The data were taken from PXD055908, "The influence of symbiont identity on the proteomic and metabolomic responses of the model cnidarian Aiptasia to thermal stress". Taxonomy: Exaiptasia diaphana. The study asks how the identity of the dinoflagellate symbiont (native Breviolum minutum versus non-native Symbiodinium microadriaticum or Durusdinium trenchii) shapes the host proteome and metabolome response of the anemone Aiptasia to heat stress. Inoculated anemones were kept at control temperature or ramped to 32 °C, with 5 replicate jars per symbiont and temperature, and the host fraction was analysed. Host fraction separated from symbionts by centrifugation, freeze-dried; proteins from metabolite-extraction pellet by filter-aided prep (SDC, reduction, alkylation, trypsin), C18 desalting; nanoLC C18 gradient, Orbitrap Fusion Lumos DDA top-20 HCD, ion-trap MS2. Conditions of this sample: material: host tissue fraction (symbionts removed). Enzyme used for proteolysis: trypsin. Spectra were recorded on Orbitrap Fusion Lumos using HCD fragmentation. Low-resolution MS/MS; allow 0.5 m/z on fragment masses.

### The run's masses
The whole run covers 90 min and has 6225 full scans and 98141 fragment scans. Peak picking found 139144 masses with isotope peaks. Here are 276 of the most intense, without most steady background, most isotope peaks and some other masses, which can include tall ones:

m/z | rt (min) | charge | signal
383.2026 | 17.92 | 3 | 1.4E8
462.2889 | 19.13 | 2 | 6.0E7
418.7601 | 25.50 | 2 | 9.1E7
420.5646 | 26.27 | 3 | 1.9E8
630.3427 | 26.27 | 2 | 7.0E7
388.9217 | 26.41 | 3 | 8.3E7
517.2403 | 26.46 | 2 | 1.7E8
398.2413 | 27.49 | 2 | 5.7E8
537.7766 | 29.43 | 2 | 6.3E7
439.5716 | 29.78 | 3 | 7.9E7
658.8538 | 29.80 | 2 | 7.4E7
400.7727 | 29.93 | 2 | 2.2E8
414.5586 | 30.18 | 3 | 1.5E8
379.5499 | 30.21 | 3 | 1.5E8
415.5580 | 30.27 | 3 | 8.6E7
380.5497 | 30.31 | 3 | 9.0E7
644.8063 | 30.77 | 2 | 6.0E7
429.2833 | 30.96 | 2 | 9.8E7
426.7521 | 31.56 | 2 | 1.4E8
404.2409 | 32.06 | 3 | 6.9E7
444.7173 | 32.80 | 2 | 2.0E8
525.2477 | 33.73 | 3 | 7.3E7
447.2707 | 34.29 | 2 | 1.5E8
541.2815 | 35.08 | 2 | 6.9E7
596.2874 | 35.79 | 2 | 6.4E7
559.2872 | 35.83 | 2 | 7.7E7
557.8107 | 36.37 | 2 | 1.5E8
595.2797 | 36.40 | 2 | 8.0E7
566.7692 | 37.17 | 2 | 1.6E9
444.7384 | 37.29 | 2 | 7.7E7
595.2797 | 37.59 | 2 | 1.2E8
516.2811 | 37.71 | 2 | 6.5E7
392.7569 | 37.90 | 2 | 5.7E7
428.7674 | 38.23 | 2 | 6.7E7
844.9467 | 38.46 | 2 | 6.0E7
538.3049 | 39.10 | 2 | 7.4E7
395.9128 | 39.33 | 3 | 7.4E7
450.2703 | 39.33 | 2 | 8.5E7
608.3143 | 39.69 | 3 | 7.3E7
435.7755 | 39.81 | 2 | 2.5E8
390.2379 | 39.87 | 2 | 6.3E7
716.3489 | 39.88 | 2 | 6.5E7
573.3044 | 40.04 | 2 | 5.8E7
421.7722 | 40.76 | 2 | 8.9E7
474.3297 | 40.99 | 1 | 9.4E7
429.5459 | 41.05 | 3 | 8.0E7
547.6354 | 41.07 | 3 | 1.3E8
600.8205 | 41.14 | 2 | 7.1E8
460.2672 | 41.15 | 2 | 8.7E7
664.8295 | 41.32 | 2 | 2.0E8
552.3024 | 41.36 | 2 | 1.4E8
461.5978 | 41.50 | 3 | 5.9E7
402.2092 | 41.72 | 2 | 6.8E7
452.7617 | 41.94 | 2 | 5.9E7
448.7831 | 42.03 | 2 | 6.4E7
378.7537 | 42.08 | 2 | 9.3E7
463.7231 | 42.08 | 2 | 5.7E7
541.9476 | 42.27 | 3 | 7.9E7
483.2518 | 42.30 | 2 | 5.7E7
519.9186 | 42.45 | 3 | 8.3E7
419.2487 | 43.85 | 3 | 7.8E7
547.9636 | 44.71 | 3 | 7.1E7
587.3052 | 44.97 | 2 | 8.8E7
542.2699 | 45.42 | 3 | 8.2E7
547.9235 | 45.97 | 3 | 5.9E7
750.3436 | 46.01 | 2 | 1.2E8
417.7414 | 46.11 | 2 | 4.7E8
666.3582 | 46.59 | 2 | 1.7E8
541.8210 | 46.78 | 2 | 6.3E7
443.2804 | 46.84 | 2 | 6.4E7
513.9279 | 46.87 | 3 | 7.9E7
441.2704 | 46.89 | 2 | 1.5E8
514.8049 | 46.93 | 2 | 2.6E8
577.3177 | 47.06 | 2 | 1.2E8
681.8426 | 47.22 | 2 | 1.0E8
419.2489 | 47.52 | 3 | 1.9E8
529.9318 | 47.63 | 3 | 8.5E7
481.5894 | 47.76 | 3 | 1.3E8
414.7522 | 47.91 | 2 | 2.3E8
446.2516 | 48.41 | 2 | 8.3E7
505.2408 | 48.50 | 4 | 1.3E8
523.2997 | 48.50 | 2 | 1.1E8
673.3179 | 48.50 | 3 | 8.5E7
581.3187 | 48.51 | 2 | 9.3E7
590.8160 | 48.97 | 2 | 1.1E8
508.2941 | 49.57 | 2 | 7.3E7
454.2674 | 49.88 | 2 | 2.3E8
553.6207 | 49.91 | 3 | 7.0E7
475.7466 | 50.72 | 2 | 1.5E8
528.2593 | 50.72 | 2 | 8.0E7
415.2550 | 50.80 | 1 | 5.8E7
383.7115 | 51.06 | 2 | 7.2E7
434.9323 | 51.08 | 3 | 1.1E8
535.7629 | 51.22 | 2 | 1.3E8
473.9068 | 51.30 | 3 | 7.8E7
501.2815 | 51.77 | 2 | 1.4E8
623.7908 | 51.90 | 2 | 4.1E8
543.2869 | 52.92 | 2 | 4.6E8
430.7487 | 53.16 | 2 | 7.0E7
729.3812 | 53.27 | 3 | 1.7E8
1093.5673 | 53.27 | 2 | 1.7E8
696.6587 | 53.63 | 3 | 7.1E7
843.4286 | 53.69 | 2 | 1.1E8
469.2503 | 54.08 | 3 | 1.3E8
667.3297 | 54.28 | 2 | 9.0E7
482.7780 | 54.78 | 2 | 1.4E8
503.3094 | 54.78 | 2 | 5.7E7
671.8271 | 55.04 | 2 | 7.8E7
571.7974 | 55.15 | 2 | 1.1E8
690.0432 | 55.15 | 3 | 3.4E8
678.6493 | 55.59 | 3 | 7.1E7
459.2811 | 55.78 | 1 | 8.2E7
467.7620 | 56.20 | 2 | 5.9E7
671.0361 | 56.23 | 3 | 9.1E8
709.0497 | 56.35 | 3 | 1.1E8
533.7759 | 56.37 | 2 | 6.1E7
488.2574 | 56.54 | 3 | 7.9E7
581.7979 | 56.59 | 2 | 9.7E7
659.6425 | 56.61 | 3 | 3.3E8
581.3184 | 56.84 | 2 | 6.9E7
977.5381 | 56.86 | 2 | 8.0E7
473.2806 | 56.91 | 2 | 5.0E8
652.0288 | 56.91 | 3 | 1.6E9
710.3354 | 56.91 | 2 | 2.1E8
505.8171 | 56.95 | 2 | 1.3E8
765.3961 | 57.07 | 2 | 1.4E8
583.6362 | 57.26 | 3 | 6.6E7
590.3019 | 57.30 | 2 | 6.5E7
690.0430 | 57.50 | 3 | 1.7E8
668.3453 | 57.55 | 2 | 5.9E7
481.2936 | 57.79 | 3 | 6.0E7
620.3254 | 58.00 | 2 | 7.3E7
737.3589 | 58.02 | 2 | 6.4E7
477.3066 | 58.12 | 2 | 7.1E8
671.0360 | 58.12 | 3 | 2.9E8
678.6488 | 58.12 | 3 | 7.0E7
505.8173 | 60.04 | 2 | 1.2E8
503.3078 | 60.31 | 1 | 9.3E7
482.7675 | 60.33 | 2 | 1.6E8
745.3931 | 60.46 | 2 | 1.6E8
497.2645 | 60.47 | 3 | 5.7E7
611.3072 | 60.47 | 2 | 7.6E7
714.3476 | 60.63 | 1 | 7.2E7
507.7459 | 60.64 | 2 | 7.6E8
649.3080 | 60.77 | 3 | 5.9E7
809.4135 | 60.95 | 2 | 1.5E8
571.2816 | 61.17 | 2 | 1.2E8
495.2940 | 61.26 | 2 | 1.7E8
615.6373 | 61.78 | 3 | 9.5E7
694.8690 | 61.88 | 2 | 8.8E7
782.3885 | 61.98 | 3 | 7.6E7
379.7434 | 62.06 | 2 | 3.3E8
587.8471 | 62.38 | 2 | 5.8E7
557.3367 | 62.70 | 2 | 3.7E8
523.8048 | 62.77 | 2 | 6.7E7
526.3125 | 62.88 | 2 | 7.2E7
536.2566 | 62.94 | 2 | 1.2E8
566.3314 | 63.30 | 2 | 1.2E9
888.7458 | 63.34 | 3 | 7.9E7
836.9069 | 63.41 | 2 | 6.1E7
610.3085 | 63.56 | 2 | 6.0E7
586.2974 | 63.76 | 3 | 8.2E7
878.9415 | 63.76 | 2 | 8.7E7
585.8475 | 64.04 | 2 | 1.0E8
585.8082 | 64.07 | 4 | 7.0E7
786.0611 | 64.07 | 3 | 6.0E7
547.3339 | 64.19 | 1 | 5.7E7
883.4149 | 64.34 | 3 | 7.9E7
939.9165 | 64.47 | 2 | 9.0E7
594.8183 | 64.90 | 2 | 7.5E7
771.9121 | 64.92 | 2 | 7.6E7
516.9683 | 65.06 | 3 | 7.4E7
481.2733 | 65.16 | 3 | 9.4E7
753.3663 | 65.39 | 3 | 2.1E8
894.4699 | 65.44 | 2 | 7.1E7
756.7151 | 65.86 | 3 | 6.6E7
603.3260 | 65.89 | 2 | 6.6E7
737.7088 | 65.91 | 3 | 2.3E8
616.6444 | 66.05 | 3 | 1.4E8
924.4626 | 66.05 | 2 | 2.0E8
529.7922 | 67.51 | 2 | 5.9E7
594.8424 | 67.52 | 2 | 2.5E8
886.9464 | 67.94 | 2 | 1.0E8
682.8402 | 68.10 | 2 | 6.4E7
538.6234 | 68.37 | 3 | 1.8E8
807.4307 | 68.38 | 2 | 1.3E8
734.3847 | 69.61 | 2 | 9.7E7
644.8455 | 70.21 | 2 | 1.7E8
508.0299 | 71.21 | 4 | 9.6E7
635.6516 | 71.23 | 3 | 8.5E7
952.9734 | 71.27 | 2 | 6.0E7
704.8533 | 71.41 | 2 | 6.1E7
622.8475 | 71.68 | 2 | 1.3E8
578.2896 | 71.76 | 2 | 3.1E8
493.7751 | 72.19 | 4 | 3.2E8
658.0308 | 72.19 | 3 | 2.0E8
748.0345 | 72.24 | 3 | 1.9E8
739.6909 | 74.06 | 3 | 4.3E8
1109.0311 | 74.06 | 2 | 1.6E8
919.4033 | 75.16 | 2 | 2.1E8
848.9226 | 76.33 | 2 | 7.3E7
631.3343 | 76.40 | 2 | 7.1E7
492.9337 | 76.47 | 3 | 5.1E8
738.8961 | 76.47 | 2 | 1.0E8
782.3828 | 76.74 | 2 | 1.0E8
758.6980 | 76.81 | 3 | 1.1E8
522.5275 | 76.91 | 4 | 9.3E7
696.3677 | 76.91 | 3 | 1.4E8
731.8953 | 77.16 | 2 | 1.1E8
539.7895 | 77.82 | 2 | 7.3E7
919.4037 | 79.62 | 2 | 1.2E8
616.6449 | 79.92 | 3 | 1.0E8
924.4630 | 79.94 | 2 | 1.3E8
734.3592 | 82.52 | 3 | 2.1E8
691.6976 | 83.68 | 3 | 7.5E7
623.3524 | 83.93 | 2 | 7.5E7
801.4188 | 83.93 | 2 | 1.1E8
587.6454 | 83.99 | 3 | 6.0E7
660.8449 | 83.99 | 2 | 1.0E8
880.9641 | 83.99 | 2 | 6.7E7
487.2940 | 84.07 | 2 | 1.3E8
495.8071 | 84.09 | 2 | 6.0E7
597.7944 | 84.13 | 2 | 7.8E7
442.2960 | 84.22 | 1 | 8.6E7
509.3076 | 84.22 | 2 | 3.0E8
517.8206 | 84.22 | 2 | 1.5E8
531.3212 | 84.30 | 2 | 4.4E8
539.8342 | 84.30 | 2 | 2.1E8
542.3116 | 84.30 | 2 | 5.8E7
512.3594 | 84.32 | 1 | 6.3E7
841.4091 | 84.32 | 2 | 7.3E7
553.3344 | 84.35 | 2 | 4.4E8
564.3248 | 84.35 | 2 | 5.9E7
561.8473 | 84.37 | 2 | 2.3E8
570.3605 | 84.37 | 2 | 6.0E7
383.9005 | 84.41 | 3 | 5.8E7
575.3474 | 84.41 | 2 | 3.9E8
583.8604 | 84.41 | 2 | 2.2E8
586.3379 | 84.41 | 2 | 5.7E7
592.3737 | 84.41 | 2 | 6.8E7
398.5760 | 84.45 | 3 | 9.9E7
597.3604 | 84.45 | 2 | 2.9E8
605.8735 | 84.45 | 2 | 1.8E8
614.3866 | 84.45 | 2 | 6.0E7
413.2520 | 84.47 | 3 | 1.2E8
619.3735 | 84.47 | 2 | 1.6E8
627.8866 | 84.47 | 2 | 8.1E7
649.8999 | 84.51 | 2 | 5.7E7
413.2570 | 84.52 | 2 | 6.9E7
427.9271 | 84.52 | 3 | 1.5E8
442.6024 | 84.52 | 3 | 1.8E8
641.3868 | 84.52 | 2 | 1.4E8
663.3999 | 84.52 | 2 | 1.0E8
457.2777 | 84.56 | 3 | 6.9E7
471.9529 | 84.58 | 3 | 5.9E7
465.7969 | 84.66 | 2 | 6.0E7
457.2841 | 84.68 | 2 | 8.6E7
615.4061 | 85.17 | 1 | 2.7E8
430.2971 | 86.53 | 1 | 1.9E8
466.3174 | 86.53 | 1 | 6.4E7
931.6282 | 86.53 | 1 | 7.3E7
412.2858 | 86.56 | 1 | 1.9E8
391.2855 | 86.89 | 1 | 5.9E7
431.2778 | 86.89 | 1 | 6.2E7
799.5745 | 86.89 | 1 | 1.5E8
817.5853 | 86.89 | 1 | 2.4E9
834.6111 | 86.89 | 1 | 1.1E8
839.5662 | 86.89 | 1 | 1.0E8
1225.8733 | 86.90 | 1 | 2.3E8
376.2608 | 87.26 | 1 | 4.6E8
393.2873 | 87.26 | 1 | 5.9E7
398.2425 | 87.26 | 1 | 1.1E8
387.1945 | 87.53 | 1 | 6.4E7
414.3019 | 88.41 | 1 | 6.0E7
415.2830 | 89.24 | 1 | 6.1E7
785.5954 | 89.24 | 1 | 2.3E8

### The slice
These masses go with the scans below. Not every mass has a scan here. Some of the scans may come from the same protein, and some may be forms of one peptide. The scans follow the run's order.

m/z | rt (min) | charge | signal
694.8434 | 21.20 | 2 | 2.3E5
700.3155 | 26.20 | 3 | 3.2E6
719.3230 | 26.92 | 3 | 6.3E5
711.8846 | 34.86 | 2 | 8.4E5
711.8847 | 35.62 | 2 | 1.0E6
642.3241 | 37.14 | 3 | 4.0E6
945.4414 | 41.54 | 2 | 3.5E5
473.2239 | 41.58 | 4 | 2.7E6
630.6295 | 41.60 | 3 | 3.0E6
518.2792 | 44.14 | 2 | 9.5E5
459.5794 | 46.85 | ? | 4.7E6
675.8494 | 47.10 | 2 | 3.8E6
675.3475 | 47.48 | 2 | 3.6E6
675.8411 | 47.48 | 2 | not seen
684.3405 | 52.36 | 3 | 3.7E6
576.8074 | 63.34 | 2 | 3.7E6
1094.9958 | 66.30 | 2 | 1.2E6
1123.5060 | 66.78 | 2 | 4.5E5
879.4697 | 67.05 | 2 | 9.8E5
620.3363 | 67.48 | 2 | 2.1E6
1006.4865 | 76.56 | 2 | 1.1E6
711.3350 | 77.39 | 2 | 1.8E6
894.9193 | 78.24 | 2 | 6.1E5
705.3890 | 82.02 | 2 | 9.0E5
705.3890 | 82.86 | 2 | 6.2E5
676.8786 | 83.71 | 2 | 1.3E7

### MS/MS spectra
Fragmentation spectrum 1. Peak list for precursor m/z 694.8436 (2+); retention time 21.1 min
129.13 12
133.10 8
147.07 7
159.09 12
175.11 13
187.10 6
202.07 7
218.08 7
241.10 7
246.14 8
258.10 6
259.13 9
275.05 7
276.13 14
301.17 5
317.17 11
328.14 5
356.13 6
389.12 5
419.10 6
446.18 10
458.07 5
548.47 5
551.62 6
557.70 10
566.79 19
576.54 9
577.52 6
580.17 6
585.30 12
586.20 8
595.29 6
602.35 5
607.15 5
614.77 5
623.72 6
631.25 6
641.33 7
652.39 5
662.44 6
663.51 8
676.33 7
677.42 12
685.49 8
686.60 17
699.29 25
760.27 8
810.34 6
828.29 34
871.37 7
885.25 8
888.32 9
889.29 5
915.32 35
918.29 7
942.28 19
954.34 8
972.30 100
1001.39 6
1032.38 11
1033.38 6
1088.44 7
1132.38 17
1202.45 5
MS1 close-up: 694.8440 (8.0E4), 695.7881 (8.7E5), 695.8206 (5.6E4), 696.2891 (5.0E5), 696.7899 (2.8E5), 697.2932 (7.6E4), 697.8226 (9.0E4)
Fragment matches:
ion	m/z
a2	159.09
y1-H2O	129.13
y7	888.32
y6	760.27
y1	147.07
y9	1088.44
y7-NH3	871.37
y2	275.05
y2-NH3	258.10
b2	187.10
y8	1001.39
y3	389.12
y10	1202.45
y7 iso1	889.29
b3	301.17
Possible identities:
  SVNSLQD(+57.02)QANQK, probability 0.35
  another sequence or form, probability 0.65

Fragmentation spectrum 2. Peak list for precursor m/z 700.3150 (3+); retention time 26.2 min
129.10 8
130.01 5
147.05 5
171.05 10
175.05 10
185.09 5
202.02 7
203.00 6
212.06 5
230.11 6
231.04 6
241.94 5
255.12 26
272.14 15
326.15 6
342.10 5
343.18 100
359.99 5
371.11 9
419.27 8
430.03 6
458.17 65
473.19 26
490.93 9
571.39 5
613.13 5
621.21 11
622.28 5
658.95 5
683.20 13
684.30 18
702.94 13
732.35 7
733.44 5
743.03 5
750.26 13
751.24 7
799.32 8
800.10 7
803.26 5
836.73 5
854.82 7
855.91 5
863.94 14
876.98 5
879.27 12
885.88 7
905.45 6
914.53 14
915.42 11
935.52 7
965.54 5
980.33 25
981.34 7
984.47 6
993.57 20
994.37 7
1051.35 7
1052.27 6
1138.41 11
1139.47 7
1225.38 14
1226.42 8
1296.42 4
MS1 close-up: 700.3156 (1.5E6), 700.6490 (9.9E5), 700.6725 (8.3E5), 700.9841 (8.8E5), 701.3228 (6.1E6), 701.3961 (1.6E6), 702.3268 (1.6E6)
Fragment matches:
ion	m/z
y9	980.33
y20²⁺	993.57
y14²⁺	684.30
b3	272.14
y17²⁺	863.94
y18²⁺	914.53
y12	1225.38
y7	750.26
y8	879.27
y6	621.21
y11	1138.41
b2	171.05
y9²⁺	490.93
y1-H2O or y2-H2O²⁺	129.10
y12 iso1	1226.42
y4	419.27
y16²⁺	799.32
y11 iso1	1139.47
y17-H2O²⁺	854.82
y10	1051.35
y9 iso1	981.34
y7 iso1	751.24
b8	803.26
y6 iso1	622.28
y12²⁺	613.13
y1	147.05
y13	1296.42
Possible identities:
  IGTTEDDAASSATEESDSGKK, probability 0.99

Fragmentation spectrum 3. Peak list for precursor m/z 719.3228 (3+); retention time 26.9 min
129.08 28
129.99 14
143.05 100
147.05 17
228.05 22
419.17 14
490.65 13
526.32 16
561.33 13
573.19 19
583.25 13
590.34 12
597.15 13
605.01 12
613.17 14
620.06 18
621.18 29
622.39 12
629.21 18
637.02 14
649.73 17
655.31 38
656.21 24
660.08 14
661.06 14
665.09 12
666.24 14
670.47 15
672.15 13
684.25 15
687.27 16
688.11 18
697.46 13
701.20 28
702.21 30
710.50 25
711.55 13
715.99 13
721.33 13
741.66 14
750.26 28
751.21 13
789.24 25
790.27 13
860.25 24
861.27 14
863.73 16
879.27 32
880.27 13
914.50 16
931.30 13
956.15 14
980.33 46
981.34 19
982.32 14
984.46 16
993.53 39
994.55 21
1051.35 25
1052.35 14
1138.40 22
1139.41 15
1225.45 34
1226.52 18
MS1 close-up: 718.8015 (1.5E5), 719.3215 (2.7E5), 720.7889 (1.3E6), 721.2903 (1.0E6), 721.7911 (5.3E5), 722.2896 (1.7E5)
Compared with scan 2, this peptide measures about 57.02 Da heavier. The peaks in common include that scan's y10, y11, y12, y12²⁺, y14²⁺, y17²⁺, y18²⁺ and y20²⁺. Moved by the same mass: that scan's b2 to 228.05, b8 to 860.25.
Fragment matches:
ion	m/z
a1	143.05
y9	980.33
y20²⁺	993.53
y12	1225.45
y8	879.27
y6	621.18
y7	750.26
y10	1051.35
b7	789.24
b8	860.25
y11	1138.40
b2	228.05
y9 iso1	981.34
y12 iso1	1226.52
y1	147.05
y10²⁺	526.32
y18²⁺	914.50
y17²⁺	863.73
y14²⁺	684.25
y11 iso1	1139.41
y4	419.17
y10 iso1	1052.35
y15²⁺	741.66
y12²⁺	613.17
y7 iso1	751.21
b7 iso1	790.27
y9²⁺	490.65
y8 iso1	880.27
b9	931.30
Possible identities:
  (+57.02)-IGTTEDDAASSATEESDSGKK, probability 0.85
  another sequence or form, probability 0.15

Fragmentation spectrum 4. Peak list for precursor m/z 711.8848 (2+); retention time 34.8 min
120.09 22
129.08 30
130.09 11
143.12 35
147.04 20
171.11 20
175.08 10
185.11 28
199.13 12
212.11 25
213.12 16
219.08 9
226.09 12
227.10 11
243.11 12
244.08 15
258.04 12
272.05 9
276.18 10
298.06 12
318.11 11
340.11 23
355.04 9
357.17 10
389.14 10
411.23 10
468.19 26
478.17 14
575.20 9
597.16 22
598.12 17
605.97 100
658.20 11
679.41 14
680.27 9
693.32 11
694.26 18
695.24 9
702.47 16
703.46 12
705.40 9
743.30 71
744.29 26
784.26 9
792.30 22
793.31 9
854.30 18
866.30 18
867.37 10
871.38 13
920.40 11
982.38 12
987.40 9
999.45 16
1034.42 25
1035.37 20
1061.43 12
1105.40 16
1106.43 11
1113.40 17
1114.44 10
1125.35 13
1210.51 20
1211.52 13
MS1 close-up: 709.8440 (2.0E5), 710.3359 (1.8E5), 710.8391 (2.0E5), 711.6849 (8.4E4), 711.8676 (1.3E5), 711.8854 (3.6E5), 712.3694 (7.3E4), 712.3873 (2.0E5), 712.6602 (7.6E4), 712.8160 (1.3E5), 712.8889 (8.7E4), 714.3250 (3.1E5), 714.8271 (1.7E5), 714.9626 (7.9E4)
Fragment matches:
ion	m/z
y10²⁺	605.97
y6	743.30
y1-H2O	129.08
a2	185.11
y6 iso1	744.29
b9	1034.42
y1	147.04
y10	1210.51
b9 iso1	1035.37
y7-NH3	854.30
y9	1113.40
y8	999.45
b2	213.12
y10 iso1	1211.52
y7	871.38
y8-NH3	982.38
y2-H2O	258.04
y3	389.14
y9 iso1	1114.44
y2	276.18
y4	575.20
Possible identities:
  LVPNQQPAE(+57.02)IEK, probability 0.90

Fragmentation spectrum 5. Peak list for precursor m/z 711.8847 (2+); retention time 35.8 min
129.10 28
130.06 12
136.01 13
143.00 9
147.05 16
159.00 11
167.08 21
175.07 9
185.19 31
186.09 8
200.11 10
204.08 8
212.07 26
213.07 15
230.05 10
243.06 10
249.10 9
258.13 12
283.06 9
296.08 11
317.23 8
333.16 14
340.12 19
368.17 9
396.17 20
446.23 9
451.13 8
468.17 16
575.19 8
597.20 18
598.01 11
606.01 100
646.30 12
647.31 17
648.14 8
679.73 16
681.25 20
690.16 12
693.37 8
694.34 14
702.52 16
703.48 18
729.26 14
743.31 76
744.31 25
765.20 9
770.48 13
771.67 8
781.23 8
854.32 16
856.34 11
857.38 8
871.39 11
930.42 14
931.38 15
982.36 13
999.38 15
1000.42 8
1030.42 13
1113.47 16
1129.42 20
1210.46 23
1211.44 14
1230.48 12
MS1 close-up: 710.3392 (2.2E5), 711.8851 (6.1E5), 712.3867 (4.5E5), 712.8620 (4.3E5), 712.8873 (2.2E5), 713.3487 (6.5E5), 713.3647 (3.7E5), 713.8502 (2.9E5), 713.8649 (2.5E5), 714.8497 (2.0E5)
The same precursor as scan 4. A modification may sit on another residue here, which would move the fragments between the two sites. The peaks in common include scan 4's y1, y4, y6, y7, y8, y9, y10 and y10²⁺.
Fragment matches:
ion	m/z
y10²⁺	606.01
y6	743.31
a2	185.19
y1-H2O	129.10
y6 iso1	744.31
y10	1210.46
a4	396.17
y1	147.05
y9	1113.47
y7-NH3	854.32
y8	999.38
b2	213.07
y2	333.16
y10 iso1	1211.44
y8-NH3	982.36
y5	646.30
y7	871.39
y3	446.23
y4	575.19
y8 iso1	1000.42
Possible identities:
  LVPNQQPAEIE(+57.02)K, probability 0.70
  another sequence or form, probability 0.30

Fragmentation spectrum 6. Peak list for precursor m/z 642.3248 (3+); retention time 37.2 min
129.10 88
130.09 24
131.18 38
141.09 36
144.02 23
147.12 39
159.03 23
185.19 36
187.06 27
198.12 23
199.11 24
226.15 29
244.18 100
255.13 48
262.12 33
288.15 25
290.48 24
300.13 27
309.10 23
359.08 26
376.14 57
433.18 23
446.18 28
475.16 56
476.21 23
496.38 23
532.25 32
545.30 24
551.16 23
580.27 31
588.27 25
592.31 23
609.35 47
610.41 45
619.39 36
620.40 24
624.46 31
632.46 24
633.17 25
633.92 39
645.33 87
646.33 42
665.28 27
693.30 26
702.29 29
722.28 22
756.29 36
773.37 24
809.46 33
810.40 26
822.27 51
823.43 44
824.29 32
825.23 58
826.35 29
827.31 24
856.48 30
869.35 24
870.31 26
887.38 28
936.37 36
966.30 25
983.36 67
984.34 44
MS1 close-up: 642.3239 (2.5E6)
Fragment matches: nothing assigned
Possible identities: not identified

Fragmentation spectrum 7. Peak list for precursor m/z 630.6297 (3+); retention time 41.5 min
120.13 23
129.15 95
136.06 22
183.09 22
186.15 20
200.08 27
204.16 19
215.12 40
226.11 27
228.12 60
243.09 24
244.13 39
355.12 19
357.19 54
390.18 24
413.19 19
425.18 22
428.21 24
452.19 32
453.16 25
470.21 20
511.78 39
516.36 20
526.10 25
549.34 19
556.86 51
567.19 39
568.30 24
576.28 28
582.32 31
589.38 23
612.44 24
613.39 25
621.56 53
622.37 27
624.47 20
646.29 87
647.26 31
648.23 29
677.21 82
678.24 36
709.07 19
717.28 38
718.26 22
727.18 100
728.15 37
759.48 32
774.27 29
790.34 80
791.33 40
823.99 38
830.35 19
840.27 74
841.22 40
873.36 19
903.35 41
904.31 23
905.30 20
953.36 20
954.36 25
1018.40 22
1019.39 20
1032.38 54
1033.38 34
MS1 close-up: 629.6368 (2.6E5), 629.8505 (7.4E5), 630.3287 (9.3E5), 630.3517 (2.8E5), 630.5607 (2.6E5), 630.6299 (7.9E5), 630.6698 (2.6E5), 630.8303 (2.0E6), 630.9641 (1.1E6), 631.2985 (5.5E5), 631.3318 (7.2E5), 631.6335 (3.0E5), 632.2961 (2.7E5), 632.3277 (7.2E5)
Fragment matches:
ion	m/z
y5	727.18
y6	840.27
y6 iso1	841.22
b2	244.13
y4	567.19
y13²⁺	823.99
y5 iso1	728.15
y3	452.19
y12²⁺	759.48
b10²⁺	582.32
b7	774.27
b2-H2O	226.11
b9²⁺	526.10
imm(Y)	136.06
y7	953.36
y11²⁺	709.07
b3-H2O	355.12
Possible identities:
  DKETGKDYLLC(+57.02)DYNR, probability 0.99

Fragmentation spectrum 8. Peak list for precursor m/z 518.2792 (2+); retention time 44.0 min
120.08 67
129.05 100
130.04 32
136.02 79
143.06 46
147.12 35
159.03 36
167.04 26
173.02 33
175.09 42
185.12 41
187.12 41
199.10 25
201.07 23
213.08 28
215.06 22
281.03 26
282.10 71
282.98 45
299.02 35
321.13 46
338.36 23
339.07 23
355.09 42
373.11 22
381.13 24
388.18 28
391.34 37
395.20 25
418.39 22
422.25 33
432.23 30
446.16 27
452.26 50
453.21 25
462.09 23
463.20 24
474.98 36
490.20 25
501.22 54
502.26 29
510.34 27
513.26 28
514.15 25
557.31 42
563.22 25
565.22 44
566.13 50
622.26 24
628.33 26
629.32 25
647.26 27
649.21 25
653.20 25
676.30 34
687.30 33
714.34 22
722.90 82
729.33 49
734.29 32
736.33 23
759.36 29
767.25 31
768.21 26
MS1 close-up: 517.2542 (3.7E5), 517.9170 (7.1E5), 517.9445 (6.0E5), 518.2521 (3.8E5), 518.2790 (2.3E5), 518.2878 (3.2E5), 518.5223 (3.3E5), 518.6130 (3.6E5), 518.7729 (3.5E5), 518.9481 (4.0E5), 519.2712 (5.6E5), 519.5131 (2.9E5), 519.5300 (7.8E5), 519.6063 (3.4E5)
Fragment matches: nothing assigned
Possible identities: unknown

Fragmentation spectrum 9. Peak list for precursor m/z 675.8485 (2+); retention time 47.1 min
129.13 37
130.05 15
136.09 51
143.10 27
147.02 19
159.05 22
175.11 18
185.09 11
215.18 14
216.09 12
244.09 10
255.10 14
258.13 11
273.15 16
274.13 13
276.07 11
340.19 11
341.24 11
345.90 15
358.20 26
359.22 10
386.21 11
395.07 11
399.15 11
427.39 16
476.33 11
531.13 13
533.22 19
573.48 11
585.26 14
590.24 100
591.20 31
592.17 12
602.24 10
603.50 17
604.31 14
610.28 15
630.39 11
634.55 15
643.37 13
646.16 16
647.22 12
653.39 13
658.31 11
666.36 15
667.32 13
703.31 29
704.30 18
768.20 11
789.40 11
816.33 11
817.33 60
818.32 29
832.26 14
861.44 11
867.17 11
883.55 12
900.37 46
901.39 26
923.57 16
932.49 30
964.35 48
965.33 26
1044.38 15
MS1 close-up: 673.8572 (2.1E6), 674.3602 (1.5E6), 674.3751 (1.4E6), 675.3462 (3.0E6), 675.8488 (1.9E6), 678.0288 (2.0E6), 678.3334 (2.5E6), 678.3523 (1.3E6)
Fragment matches:
ion	m/z
y6	590.24
y8 or b9	817.33
y9	964.35
b2	129.13
y6 iso1	591.20
y7	703.31
y9 iso1	965.33
a5	358.20
b6 or y5	533.22
y1	175.11
b4	273.15
parent-H2O²⁺	666.36
b4-H2O	255.10
b5	386.21
y2-H2O	258.13
y4	476.33
y2	276.07
Possible identities:
  AGSGIM(+15.99)NLGGSLTR isolated at M+1, probability 0.99

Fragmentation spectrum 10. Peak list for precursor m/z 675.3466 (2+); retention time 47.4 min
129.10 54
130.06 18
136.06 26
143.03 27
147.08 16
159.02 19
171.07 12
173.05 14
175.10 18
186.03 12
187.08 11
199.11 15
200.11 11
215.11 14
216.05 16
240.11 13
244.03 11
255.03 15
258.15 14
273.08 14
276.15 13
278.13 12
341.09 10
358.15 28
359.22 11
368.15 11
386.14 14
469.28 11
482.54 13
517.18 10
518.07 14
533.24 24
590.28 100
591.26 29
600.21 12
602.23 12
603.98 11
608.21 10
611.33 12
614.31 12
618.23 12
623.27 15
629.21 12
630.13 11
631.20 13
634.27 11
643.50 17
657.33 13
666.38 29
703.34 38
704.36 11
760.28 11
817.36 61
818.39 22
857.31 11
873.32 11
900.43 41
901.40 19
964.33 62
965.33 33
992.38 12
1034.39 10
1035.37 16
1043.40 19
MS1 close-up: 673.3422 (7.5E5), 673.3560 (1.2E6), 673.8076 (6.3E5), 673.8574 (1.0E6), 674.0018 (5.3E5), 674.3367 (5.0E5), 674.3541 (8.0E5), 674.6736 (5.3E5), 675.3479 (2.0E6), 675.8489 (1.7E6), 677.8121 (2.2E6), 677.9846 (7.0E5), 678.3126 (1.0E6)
Fragment matches:
ion	m/z
y6	590.28
y9	964.33
y8 or b9	817.36
b2	129.10
y7	703.34
y9 iso1	965.33
y6 iso1	591.26
parent-H2O²⁺	666.38
a5	358.15
b6 or y5	533.24
y1	175.10
b3	216.05
b4-H2O	255.03
b4	273.08
y2-H2O	258.15
b5	386.14
y2	276.15
b7-H2O	629.21
y12²⁺	611.33
y7 iso1	704.36
b10-NH3	857.31
b8	760.28
b5-H2O	368.15
Possible identities:
  AGSGIM(+15.99)NLGGSLTR, probability 0.99

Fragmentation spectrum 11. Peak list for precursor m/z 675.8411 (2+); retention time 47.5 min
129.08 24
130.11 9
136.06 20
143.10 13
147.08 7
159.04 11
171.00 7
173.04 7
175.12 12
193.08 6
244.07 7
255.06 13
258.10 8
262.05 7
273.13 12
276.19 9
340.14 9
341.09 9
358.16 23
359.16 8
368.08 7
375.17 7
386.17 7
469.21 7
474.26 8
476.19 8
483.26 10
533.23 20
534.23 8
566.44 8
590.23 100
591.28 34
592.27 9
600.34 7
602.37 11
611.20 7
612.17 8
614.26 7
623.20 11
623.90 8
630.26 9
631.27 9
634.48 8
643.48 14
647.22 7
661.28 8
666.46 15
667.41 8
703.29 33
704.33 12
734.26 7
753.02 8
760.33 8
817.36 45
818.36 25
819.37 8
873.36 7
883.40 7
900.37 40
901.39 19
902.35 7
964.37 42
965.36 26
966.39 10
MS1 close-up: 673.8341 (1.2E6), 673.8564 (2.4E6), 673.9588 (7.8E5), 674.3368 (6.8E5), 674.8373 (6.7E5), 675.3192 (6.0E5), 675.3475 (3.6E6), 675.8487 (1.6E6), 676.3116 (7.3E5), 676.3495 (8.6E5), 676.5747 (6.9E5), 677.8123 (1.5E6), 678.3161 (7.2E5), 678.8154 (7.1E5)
Relative to scan 10, the neutral mass is about 0.99 Da heavier. Recurring here: that scan's b2, b4, b5, y1, y2, y6 and y7.
Fragment matches:
ion	m/z
y6	590.23
y6 iso1	591.28
y7	703.29
y8 or b9	818.36
b2	129.08
a5	358.16
b6 or y5	533.23
b4-H2O	255.06
b4	273.13
y1	175.12
y7 iso1	704.33
y9²⁺	483.26
y2	276.19
b7-H2O	630.26
y4	476.19
y2-H2O	258.10
b5-H2O	368.08
b5	386.17
Possible identities:
  AGSGIM(+15.99)N(+0.98)LGGSLTR, probability 0.85
  another sequence or form, probability 0.15

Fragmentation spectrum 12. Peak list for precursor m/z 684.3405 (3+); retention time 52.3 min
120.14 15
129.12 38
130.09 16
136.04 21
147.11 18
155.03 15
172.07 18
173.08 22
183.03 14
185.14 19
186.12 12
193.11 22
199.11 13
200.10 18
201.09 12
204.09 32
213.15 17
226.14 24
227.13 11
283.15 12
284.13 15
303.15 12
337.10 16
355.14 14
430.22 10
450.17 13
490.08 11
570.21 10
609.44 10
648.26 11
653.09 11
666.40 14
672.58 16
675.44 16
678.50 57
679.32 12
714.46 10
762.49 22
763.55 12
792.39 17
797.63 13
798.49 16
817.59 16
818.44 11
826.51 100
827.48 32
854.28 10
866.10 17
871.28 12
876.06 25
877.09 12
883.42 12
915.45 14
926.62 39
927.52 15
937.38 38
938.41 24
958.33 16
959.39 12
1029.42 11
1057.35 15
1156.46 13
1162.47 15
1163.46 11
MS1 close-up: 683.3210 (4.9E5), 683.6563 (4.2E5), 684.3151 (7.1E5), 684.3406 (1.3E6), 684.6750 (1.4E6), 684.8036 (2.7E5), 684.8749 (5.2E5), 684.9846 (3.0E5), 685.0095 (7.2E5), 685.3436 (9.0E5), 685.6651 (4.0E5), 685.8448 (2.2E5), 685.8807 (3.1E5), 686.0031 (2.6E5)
Fragment matches:
ion	m/z
y16²⁺	826.51
parent-H2O³⁺	678.50
y18²⁺	926.62
y9	937.38
y1-H2O	129.12
y2	204.09
y17²⁺	876.06
y9 iso1	938.41
y14²⁺	762.49
y1	147.11
a2	172.07
b2	200.10
b17-H2O²⁺	866.10
y11	1162.47
b3-NH3	284.13
imm(F)	120.14
b18-H2O²⁺	915.45
b2-NH3	183.03
y4	450.17
b3-H2O or y5²⁺	283.15
b9-H2O	871.28
y3	303.15
y11 iso1	1163.46
Possible identities:
  QATVGAC(+57.02)NSPKPGAFDFVGK, probability 0.98

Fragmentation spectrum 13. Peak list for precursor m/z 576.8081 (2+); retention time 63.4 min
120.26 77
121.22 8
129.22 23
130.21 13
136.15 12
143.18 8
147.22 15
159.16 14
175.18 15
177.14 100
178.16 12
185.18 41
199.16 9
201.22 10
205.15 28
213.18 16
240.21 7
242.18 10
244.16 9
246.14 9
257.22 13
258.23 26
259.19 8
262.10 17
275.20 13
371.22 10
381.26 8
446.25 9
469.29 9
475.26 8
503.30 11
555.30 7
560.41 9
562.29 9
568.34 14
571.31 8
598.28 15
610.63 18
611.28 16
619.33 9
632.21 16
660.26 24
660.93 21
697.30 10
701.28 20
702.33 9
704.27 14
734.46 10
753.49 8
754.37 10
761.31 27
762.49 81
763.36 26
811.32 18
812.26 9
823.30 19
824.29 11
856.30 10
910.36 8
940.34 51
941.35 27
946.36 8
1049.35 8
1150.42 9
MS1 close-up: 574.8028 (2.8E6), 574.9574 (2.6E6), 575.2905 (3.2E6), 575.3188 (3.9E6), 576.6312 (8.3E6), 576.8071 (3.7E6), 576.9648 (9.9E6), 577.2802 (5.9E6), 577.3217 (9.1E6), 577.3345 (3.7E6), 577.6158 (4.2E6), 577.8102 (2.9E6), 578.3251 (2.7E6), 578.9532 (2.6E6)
Fragment matches:
ion	m/z
imm(F)	120.26
y7	940.34
a2	185.18
y7 iso1	941.35
y6	811.32
b2	213.18
y4	598.28
y1	175.18
y5	697.30
y3	469.29
y6 iso1	812.26
b5	555.30
Possible identities:
  LVENVEFFR, probability 0.90

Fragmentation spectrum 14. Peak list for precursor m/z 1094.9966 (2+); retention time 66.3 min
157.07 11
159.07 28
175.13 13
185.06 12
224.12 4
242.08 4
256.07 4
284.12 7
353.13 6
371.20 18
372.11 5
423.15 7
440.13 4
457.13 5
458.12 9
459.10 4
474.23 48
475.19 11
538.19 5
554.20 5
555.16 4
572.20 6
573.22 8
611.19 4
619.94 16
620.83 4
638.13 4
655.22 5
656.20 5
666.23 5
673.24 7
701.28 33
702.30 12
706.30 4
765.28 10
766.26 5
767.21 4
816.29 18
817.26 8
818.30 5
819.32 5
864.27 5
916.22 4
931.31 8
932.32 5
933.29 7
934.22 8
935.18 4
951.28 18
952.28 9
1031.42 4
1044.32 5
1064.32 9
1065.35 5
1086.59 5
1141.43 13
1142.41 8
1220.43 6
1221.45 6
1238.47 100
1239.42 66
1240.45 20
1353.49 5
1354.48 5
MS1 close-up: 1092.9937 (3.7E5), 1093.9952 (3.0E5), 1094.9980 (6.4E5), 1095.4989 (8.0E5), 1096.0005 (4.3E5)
Fragment matches:
ion	m/z
y12	1238.47
y12 iso1	1239.42
y4	474.23
y7	701.28
imm(W)	159.07
b8	951.28
y8	816.29
b3	371.20
y12²⁺	619.94
y11	1141.43
y1	175.13
y7 iso1	702.30
b2	185.06
y1-H2O or a2	157.07
y4 iso1	475.19
b4	458.12
b8 iso1	952.28
y8 iso1	817.26
y5	573.22
y11 iso1	1142.41
b8-NH3	934.22
y9	931.31
b6	673.24
b8-H2O	933.29
y12-H2O	1220.43
b3-H2O	353.13
b5	572.20
b5-H2O	554.20
y13	1353.49
b7-NH3	819.32
b6-H2O	655.22
b3 iso1	372.11
y13 iso1	1354.48
y9 iso1	932.32
y4-NH3	457.13
b4-H2O	440.13
b9-NH3	1031.42
b8-NH3 iso1	935.18
b4 iso1	459.10
Possible identities:
  SPWSNTYDPPLDDGAVPSDR, probability 0.99

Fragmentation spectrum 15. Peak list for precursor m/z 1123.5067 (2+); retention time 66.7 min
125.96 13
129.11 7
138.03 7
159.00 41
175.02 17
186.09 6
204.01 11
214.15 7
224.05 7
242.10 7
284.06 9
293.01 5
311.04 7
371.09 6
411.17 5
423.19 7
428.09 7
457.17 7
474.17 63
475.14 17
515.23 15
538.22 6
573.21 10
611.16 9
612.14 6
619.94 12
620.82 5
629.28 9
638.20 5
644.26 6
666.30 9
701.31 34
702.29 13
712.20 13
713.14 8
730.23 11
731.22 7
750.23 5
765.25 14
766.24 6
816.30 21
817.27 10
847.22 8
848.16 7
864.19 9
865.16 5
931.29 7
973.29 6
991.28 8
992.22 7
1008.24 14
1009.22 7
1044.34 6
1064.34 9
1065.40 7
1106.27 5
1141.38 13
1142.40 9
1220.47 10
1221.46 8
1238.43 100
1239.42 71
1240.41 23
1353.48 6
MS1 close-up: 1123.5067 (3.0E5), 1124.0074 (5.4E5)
Relative to scan 14, the neutral mass is about 57.02 Da heavier. Shared peaks include that scan's y5, y7, y8, y9, y11, y12, y12²⁺ and y13. Shifted by that mass: scan 14's b2 to 242.10, b3 to 428.09, b4 to 515.23, b5 to 629.28, b6 to 730.23.
Fragment matches:
ion	m/z
y12	1238.43
y12 iso1	1239.42
y4	474.17
imm(W)	159.00
y7	701.31
y8	816.30
y1	175.02
y4 iso1	475.14
b4	515.23
b8	1008.24
y7 iso1	702.29
b6-H2O	712.20
y11	1141.38
y12²⁺	619.94
b6	730.23
y12-H2O	1220.47
y5	573.21
y8 iso1	817.27
b5	629.28
y11 iso1	1142.40
b5-H2O	611.16
b8-NH3	991.28
b2	242.10
y9	931.29
b3	428.09
b8 iso1	1009.22
a2	214.15
b8-NH3 iso1	992.22
b2-H2O	224.05
y4-NH3	457.17
y10	1044.34
y13	1353.48
y6	644.26
Possible identities:
  (+57.02)-SPWSNTYDPPLDDGAVPSDR, probability 0.70
  another sequence or form, probability 0.30

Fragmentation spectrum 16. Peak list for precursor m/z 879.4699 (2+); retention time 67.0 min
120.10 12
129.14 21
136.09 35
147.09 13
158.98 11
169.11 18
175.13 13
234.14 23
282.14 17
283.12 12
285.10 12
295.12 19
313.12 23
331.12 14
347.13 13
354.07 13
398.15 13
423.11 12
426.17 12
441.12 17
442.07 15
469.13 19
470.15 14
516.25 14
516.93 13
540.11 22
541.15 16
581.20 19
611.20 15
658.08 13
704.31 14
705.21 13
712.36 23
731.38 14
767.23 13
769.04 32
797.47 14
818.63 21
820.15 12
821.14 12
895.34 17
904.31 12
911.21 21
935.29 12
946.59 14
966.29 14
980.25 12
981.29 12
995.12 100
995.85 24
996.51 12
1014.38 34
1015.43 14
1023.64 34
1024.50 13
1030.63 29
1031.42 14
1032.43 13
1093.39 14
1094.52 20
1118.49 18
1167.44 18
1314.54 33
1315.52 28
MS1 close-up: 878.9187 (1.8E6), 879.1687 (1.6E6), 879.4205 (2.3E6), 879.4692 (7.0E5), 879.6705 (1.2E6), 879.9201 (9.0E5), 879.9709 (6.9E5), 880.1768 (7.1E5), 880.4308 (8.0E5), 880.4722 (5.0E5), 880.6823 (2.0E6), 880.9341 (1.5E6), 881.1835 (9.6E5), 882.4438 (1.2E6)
Fragment matches:
ion	m/z
y12	1314.54
y12 iso1	1315.52
b4-H2O	313.12
y1-H2O	129.14
b2-H2O	169.11
y10	1118.49
b4	331.12
y12²⁺	658.08
y1	147.09
b5-H2O	426.17
y8	904.31
a2	158.98
Possible identities:
  EGGSIPVTLTLQE(+57.02)ATGK, probability 0.35
  another sequence or form, probability 0.65

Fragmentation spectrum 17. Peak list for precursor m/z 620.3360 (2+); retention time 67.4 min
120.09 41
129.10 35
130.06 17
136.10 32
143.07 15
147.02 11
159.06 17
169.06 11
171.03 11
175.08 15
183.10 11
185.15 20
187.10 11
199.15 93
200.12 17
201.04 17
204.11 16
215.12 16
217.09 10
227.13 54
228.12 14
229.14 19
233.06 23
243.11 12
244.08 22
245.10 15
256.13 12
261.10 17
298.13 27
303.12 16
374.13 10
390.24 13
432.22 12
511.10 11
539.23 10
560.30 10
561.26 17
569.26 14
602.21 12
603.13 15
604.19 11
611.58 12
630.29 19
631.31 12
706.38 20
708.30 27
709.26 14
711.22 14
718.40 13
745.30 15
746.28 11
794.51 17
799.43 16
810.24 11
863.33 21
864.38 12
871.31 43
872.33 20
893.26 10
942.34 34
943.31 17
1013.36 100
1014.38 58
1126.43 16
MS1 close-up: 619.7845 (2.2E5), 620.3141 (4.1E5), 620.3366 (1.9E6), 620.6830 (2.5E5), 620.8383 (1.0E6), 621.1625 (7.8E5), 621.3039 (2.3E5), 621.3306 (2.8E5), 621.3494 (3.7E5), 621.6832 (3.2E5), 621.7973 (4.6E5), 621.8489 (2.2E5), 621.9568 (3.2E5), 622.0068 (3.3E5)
Fragment matches:
ion	m/z
y9	1013.36
a2	199.15
y9 iso1	1014.38
b2	227.13
y7	871.31
imm(F)	120.09
y1-H2O	129.10
y8	942.34
imm(Y)	136.10
b3	298.13
y6	708.30
y7 iso1	872.33
y5	561.26
y8 iso1	943.31
y3	303.12
y2	204.11
y10	1126.43
y6 iso1	709.26
y4	432.22
y1	147.02
Possible identities:
  LLAAYFEEVGK, probability 0.99

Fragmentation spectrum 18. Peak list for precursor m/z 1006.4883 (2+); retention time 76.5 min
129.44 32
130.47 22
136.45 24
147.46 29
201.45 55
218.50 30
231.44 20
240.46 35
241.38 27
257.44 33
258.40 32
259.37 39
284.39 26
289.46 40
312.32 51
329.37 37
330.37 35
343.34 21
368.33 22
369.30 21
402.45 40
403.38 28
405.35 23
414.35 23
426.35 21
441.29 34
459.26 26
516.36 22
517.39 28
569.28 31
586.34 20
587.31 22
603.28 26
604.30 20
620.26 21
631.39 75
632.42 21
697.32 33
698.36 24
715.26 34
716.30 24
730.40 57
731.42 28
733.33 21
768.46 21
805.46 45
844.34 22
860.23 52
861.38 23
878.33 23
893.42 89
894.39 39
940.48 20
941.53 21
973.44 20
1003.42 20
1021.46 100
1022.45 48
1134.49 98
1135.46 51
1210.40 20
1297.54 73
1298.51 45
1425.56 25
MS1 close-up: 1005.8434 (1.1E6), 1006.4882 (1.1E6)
Fragment matches:
ion	m/z
y9	1021.46
y10	1134.49
y8	893.42
y6	631.39
y11	1297.54
y7	730.40
b7-H2O	860.23
y10 iso1	1135.46
y9 iso1	1022.45
y11 iso1	1298.51
y3	289.46
y4	402.45
y8 iso1	894.39
b4-H2O	441.29
b6	715.26
b6-H2O	697.32
b5-H2O	569.28
y7 iso1	731.42
y5	517.39
b4	459.26
y12	1425.56
b7	878.33
b5	587.31
y6 iso1	632.42
y13-H2O²⁺	768.46
y9-H2O	1003.42
b8-H2O	973.44
Possible identities:
  EEAEQQYIQYVNDLAAK, probability 0.99

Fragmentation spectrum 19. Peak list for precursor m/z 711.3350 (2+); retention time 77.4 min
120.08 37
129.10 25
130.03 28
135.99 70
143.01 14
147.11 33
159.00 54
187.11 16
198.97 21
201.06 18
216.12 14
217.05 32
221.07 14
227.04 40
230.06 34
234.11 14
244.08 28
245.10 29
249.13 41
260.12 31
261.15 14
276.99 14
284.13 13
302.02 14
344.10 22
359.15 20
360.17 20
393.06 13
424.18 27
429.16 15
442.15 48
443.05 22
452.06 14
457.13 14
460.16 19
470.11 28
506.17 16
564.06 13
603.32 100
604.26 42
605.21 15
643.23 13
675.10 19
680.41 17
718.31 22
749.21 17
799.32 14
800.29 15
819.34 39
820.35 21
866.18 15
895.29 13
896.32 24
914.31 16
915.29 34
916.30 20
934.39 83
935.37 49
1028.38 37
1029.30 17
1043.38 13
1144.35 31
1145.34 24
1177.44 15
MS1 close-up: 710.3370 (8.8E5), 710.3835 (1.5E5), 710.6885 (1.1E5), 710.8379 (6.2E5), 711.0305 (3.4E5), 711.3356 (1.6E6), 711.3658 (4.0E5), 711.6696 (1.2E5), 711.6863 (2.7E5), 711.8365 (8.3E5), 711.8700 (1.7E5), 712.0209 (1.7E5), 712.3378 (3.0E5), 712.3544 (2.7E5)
Fragment matches:
ion	m/z
y5 or b5	603.32
y8	934.39
imm(W)	159.00
y8 iso1	935.37
b2-H2O	227.04
y7	819.34
imm(F)	120.08
y1	147.11
a2	217.05
b10-H2O	1144.35
y2	260.12
b2	245.10
b4-H2O	470.11
y1-NH3	130.03
y1-H2O	129.10
b10-H2O iso1	1145.34
y6	718.31
y7 iso1	820.35
y3	359.15
a4	460.16
y4	506.17
y10	1177.44
b3	302.02
b3-H2O	284.13
Possible identities:
  EDGWDTDPFVLK, probability 0.99

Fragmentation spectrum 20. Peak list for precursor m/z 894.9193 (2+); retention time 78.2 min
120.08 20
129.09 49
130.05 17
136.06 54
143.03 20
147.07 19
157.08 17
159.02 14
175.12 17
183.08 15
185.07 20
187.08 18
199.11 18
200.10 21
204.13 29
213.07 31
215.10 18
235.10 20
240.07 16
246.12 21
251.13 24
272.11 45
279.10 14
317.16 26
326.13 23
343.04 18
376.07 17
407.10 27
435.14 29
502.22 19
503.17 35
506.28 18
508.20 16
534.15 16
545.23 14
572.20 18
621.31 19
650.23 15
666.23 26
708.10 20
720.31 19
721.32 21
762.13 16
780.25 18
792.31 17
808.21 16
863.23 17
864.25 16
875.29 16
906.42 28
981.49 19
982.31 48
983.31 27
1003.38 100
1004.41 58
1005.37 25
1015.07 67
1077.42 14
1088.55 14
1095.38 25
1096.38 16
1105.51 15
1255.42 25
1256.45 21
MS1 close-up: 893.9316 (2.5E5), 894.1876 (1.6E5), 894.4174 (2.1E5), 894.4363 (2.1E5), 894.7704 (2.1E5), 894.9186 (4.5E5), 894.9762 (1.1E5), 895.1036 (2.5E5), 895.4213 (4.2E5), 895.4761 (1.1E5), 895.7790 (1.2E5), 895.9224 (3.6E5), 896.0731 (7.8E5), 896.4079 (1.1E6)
Fragment matches:
ion	m/z
imm(Y)	136.06
a2	129.09
y8	982.31
b3	272.11
y4	503.17
y2	204.13
b4	435.14
a4	407.10
y8 iso1	983.31
y3	317.16
y5	666.23
y9	1095.38
y10	1255.42
y10 iso1	1256.45
y1	147.07
y2-NH3	187.08
y6	780.25
a5	506.28
b2	157.08
y9 iso1	1096.38
b5	534.15
y9-H2O	1077.42
imm(W)	159.02
Possible identities:
  GVDYVC(+57.02)ISDNYWLGK, probability 0.99

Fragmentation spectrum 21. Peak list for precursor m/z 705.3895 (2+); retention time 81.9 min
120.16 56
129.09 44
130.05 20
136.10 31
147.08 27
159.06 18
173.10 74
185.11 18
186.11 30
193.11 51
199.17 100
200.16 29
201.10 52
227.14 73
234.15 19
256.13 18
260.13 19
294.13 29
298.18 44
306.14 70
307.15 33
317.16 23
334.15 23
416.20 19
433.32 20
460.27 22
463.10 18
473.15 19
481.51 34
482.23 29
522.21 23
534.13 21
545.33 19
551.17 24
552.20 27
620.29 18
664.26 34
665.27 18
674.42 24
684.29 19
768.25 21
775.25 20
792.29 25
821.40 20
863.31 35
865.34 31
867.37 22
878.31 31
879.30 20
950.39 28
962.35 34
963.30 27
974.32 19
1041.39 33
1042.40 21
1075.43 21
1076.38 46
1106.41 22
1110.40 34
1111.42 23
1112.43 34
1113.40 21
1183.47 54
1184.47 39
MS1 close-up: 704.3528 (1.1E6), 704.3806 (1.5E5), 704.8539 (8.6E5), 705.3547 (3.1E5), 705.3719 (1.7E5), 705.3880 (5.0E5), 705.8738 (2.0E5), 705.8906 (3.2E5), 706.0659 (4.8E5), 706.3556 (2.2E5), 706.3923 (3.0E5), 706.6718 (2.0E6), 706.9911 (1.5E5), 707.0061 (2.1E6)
Fragment matches:
ion	m/z
a2	199.17
b2	227.14
imm(F)	120.16
y10	1183.47
b3	298.18
y10 iso1	1184.47
y9	1112.43
y8	1041.39
imm(Y)	136.10
y7	878.31
b7	865.34
y3	317.16
b9-H2O	1075.43
y9 iso1	1113.40
y8 iso1	1042.40
y7 iso1	879.30
y2	260.13
y5	545.33
y4	416.20
Possible identities:
  LLAAYFE(+57.02)EVGKL, probability 0.45
  another sequence or form, probability 0.55

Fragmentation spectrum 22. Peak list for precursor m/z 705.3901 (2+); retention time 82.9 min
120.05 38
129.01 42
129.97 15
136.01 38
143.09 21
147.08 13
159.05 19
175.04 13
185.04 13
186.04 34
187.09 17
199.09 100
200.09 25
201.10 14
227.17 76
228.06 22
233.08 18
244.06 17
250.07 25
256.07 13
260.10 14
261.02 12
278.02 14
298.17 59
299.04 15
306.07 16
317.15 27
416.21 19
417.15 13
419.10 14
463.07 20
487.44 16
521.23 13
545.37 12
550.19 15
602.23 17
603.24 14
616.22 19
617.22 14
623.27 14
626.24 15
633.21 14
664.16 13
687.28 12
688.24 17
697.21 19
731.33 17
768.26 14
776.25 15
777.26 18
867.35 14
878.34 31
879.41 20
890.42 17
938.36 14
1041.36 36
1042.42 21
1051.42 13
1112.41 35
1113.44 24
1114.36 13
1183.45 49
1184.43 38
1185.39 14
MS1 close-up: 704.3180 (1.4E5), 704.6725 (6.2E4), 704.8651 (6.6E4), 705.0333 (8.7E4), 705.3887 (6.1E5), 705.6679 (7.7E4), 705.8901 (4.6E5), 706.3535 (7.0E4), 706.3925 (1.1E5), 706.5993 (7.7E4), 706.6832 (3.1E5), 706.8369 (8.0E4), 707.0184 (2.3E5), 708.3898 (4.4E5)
Fragment matches:
ion	m/z
a2	199.09
b2	227.17
b3	298.17
y10	1183.45
imm(F)	120.05
y10 iso1	1184.43
imm(Y)	136.01
y8	1041.36
y9	1112.41
y7	878.34
y3	317.15
y9 iso1	1113.44
y8 iso1	1042.42
y7 iso1	879.41
y4	416.21
y6	731.33
y2	260.10
y8²⁺	521.23
y5	545.37
Possible identities:
  LLAAYFE(+57.02)EVGKL, probability 0.45
  LLAAYFEE(+57.02)VGKL, probability 0.30
  another sequence or form, probability 0.25
The fragments leave the site open.

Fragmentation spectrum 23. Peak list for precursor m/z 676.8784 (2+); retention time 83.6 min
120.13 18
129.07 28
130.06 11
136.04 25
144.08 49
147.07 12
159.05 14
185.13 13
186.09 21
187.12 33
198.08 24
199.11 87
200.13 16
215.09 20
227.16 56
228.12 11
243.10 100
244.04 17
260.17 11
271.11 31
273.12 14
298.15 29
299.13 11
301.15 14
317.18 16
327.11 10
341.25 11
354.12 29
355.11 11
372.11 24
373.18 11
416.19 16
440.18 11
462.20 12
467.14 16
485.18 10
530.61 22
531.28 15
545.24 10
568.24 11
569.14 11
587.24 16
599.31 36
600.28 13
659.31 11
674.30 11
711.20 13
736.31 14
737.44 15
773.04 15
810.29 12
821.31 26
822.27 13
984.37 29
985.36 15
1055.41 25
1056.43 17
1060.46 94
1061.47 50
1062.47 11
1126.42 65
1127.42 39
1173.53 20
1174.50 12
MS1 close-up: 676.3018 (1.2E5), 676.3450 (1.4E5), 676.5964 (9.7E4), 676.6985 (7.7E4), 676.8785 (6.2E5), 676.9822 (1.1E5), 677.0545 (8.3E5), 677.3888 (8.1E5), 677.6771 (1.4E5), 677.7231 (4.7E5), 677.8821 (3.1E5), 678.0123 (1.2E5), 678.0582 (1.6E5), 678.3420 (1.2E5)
Relative to scan 17, this peptide measures about 113.08 Da heavier. Shared peaks include scan 17's b2 and b3. Moved by the same mass: that scan's y1 to 260.17 (y2 here), y2 to 317.18 (y3 here), y3 to 416.19 (y4 here), y4 to 545.24 (y5 here), y5 to 674.30 (y6 here).
Fragment matches:
ion	m/z
y2-NH3	243.10
a2	199.11
y10	1126.42
b2	227.16
y10 iso1	1127.42
y8	984.37
b3	298.15
y7	821.31
imm(Y)	136.04
y9	1055.41
y9 iso1	1056.43
y4	416.19
y3	317.18
y8 iso1	985.36
y7 iso1	822.27
y2	260.17
y6	674.30
y5	545.24
Possible identities:
  LLAAYFEEVGKL, probability 0.99

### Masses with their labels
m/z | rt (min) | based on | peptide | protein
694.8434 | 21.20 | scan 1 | SVNSLQD(+57.02)QANQK (only a guess) | F-actin-capping protein subunit beta (A0A913X3M9), if the peptide is right
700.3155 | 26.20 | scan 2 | IGTTEDDAASSATEESDSGKK | ACB domain-containing protein (A0A913XWQ9)
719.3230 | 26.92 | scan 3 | (+57.02)-IGTTEDDAASSATEESDSGKK | ACB domain-containing protein (A0A913XWQ9)
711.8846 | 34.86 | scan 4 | LVPNQQPAE(+57.02)IEK | Peptidase M20 dimerisation domain-containing protein (A0A913XXN4)
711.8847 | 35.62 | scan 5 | LVPNQQPAEIE(+57.02)K (uncertain) | Peptidase M20 dimerisation domain-containing protein (A0A913XXN4), if the peptide is right
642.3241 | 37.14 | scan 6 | unassigned | -
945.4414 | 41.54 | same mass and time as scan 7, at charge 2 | DKETGKDYLLC(+57.02)DYNR | F-actin-capping protein subunit beta (A0A913X3M9)
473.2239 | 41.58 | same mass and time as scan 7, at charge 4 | DKETGKDYLLC(+57.02)DYNR | F-actin-capping protein subunit beta (A0A913X3M9)
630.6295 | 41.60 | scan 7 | DKETGKDYLLC(+57.02)DYNR | F-actin-capping protein subunit beta (A0A913X3M9)
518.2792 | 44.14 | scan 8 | unassigned | -
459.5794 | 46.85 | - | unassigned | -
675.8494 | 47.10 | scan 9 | AGSGIM(+15.99)NLGGSLTR isolated at M+1 | F-actin-capping protein subunit beta (A0A913X3M9)
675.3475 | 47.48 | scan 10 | AGSGIM(+15.99)NLGGSLTR | F-actin-capping protein subunit beta (A0A913X3M9)
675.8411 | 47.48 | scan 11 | AGSGIM(+15.99)N(+0.98)LGGSLTR | F-actin-capping protein subunit beta (A0A913X3M9)
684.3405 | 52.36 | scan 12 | QATVGAC(+57.02)NSPKPGAFDFVGK | ACB domain-containing protein (A0A913XWQ9)
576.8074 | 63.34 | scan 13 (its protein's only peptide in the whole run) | LVENVEFFR | Calx-beta domain-containing protein (A0A913YH13) (rests on one peptide)
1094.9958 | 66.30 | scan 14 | SPWSNTYDPPLDDGAVPSDR | F-actin-capping protein subunit beta (A0A913X3M9)
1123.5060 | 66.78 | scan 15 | (+57.02)-SPWSNTYDPPLDDGAVPSDR (uncertain) | F-actin-capping protein subunit beta (A0A913X3M9), if the peptide is right
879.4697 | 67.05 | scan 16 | EGGSIPVTLTLQE(+57.02)ATGK (only a guess) | Peptidase M20 dimerisation domain-containing protein (A0A913XXN4), if the peptide is right
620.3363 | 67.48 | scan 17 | LLAAYFEEVGK | Peptidase M20 dimerisation domain-containing protein (A0A913XXN4)
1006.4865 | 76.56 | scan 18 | EEAEQQYIQYVNDLAAK | ACB domain-containing protein (A0A913XWQ9)
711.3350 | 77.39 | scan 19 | EDGWDTDPFVLK | Peptidase M20 dimerisation domain-containing protein (A0A913XXN4)
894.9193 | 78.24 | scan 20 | GVDYVC(+57.02)ISDNYWLGK | Peptidase M20 dimerisation domain-containing protein (A0A913XXN4)
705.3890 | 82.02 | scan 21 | LLAAYFE(+57.02)EVGKL (only a guess) | Peptidase M20 dimerisation domain-containing protein (A0A913XXN4), if the peptide is right
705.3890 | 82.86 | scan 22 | LLAAYFE(+57.02)EVGKL (only a guess) | Peptidase M20 dimerisation domain-containing protein (A0A913XXN4), if the peptide is right
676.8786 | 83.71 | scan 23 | LLAAYFEEVGKL | Peptidase M20 dimerisation domain-containing protein (A0A913XXN4)

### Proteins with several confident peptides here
- Scans 2, 3, 12 and 18: 3 peptides of ACB domain-containing protein (A0A913XWQ9). These scans cover residues 61-80 and 95-132 of its 388 residues.
- Scans 4, 17, 19, 20 and 23: 5 peptides of Peptidase M20 dimerisation domain-containing protein (A0A913XXN4). These scans cover residues 110-121, 189-203, 295-306 and 413-424 of its 424 residues. Scans 5, 16, 21 and 22 may belong here too.
- Scans 7, 9, 10, 11 and 14: 3 peptides of F-actin-capping protein subunit beta (A0A913X3M9). These scans cover residues 66-80, 87-106 and 196-209 of its 285 residues. Scans 1 and 15 may belong here too.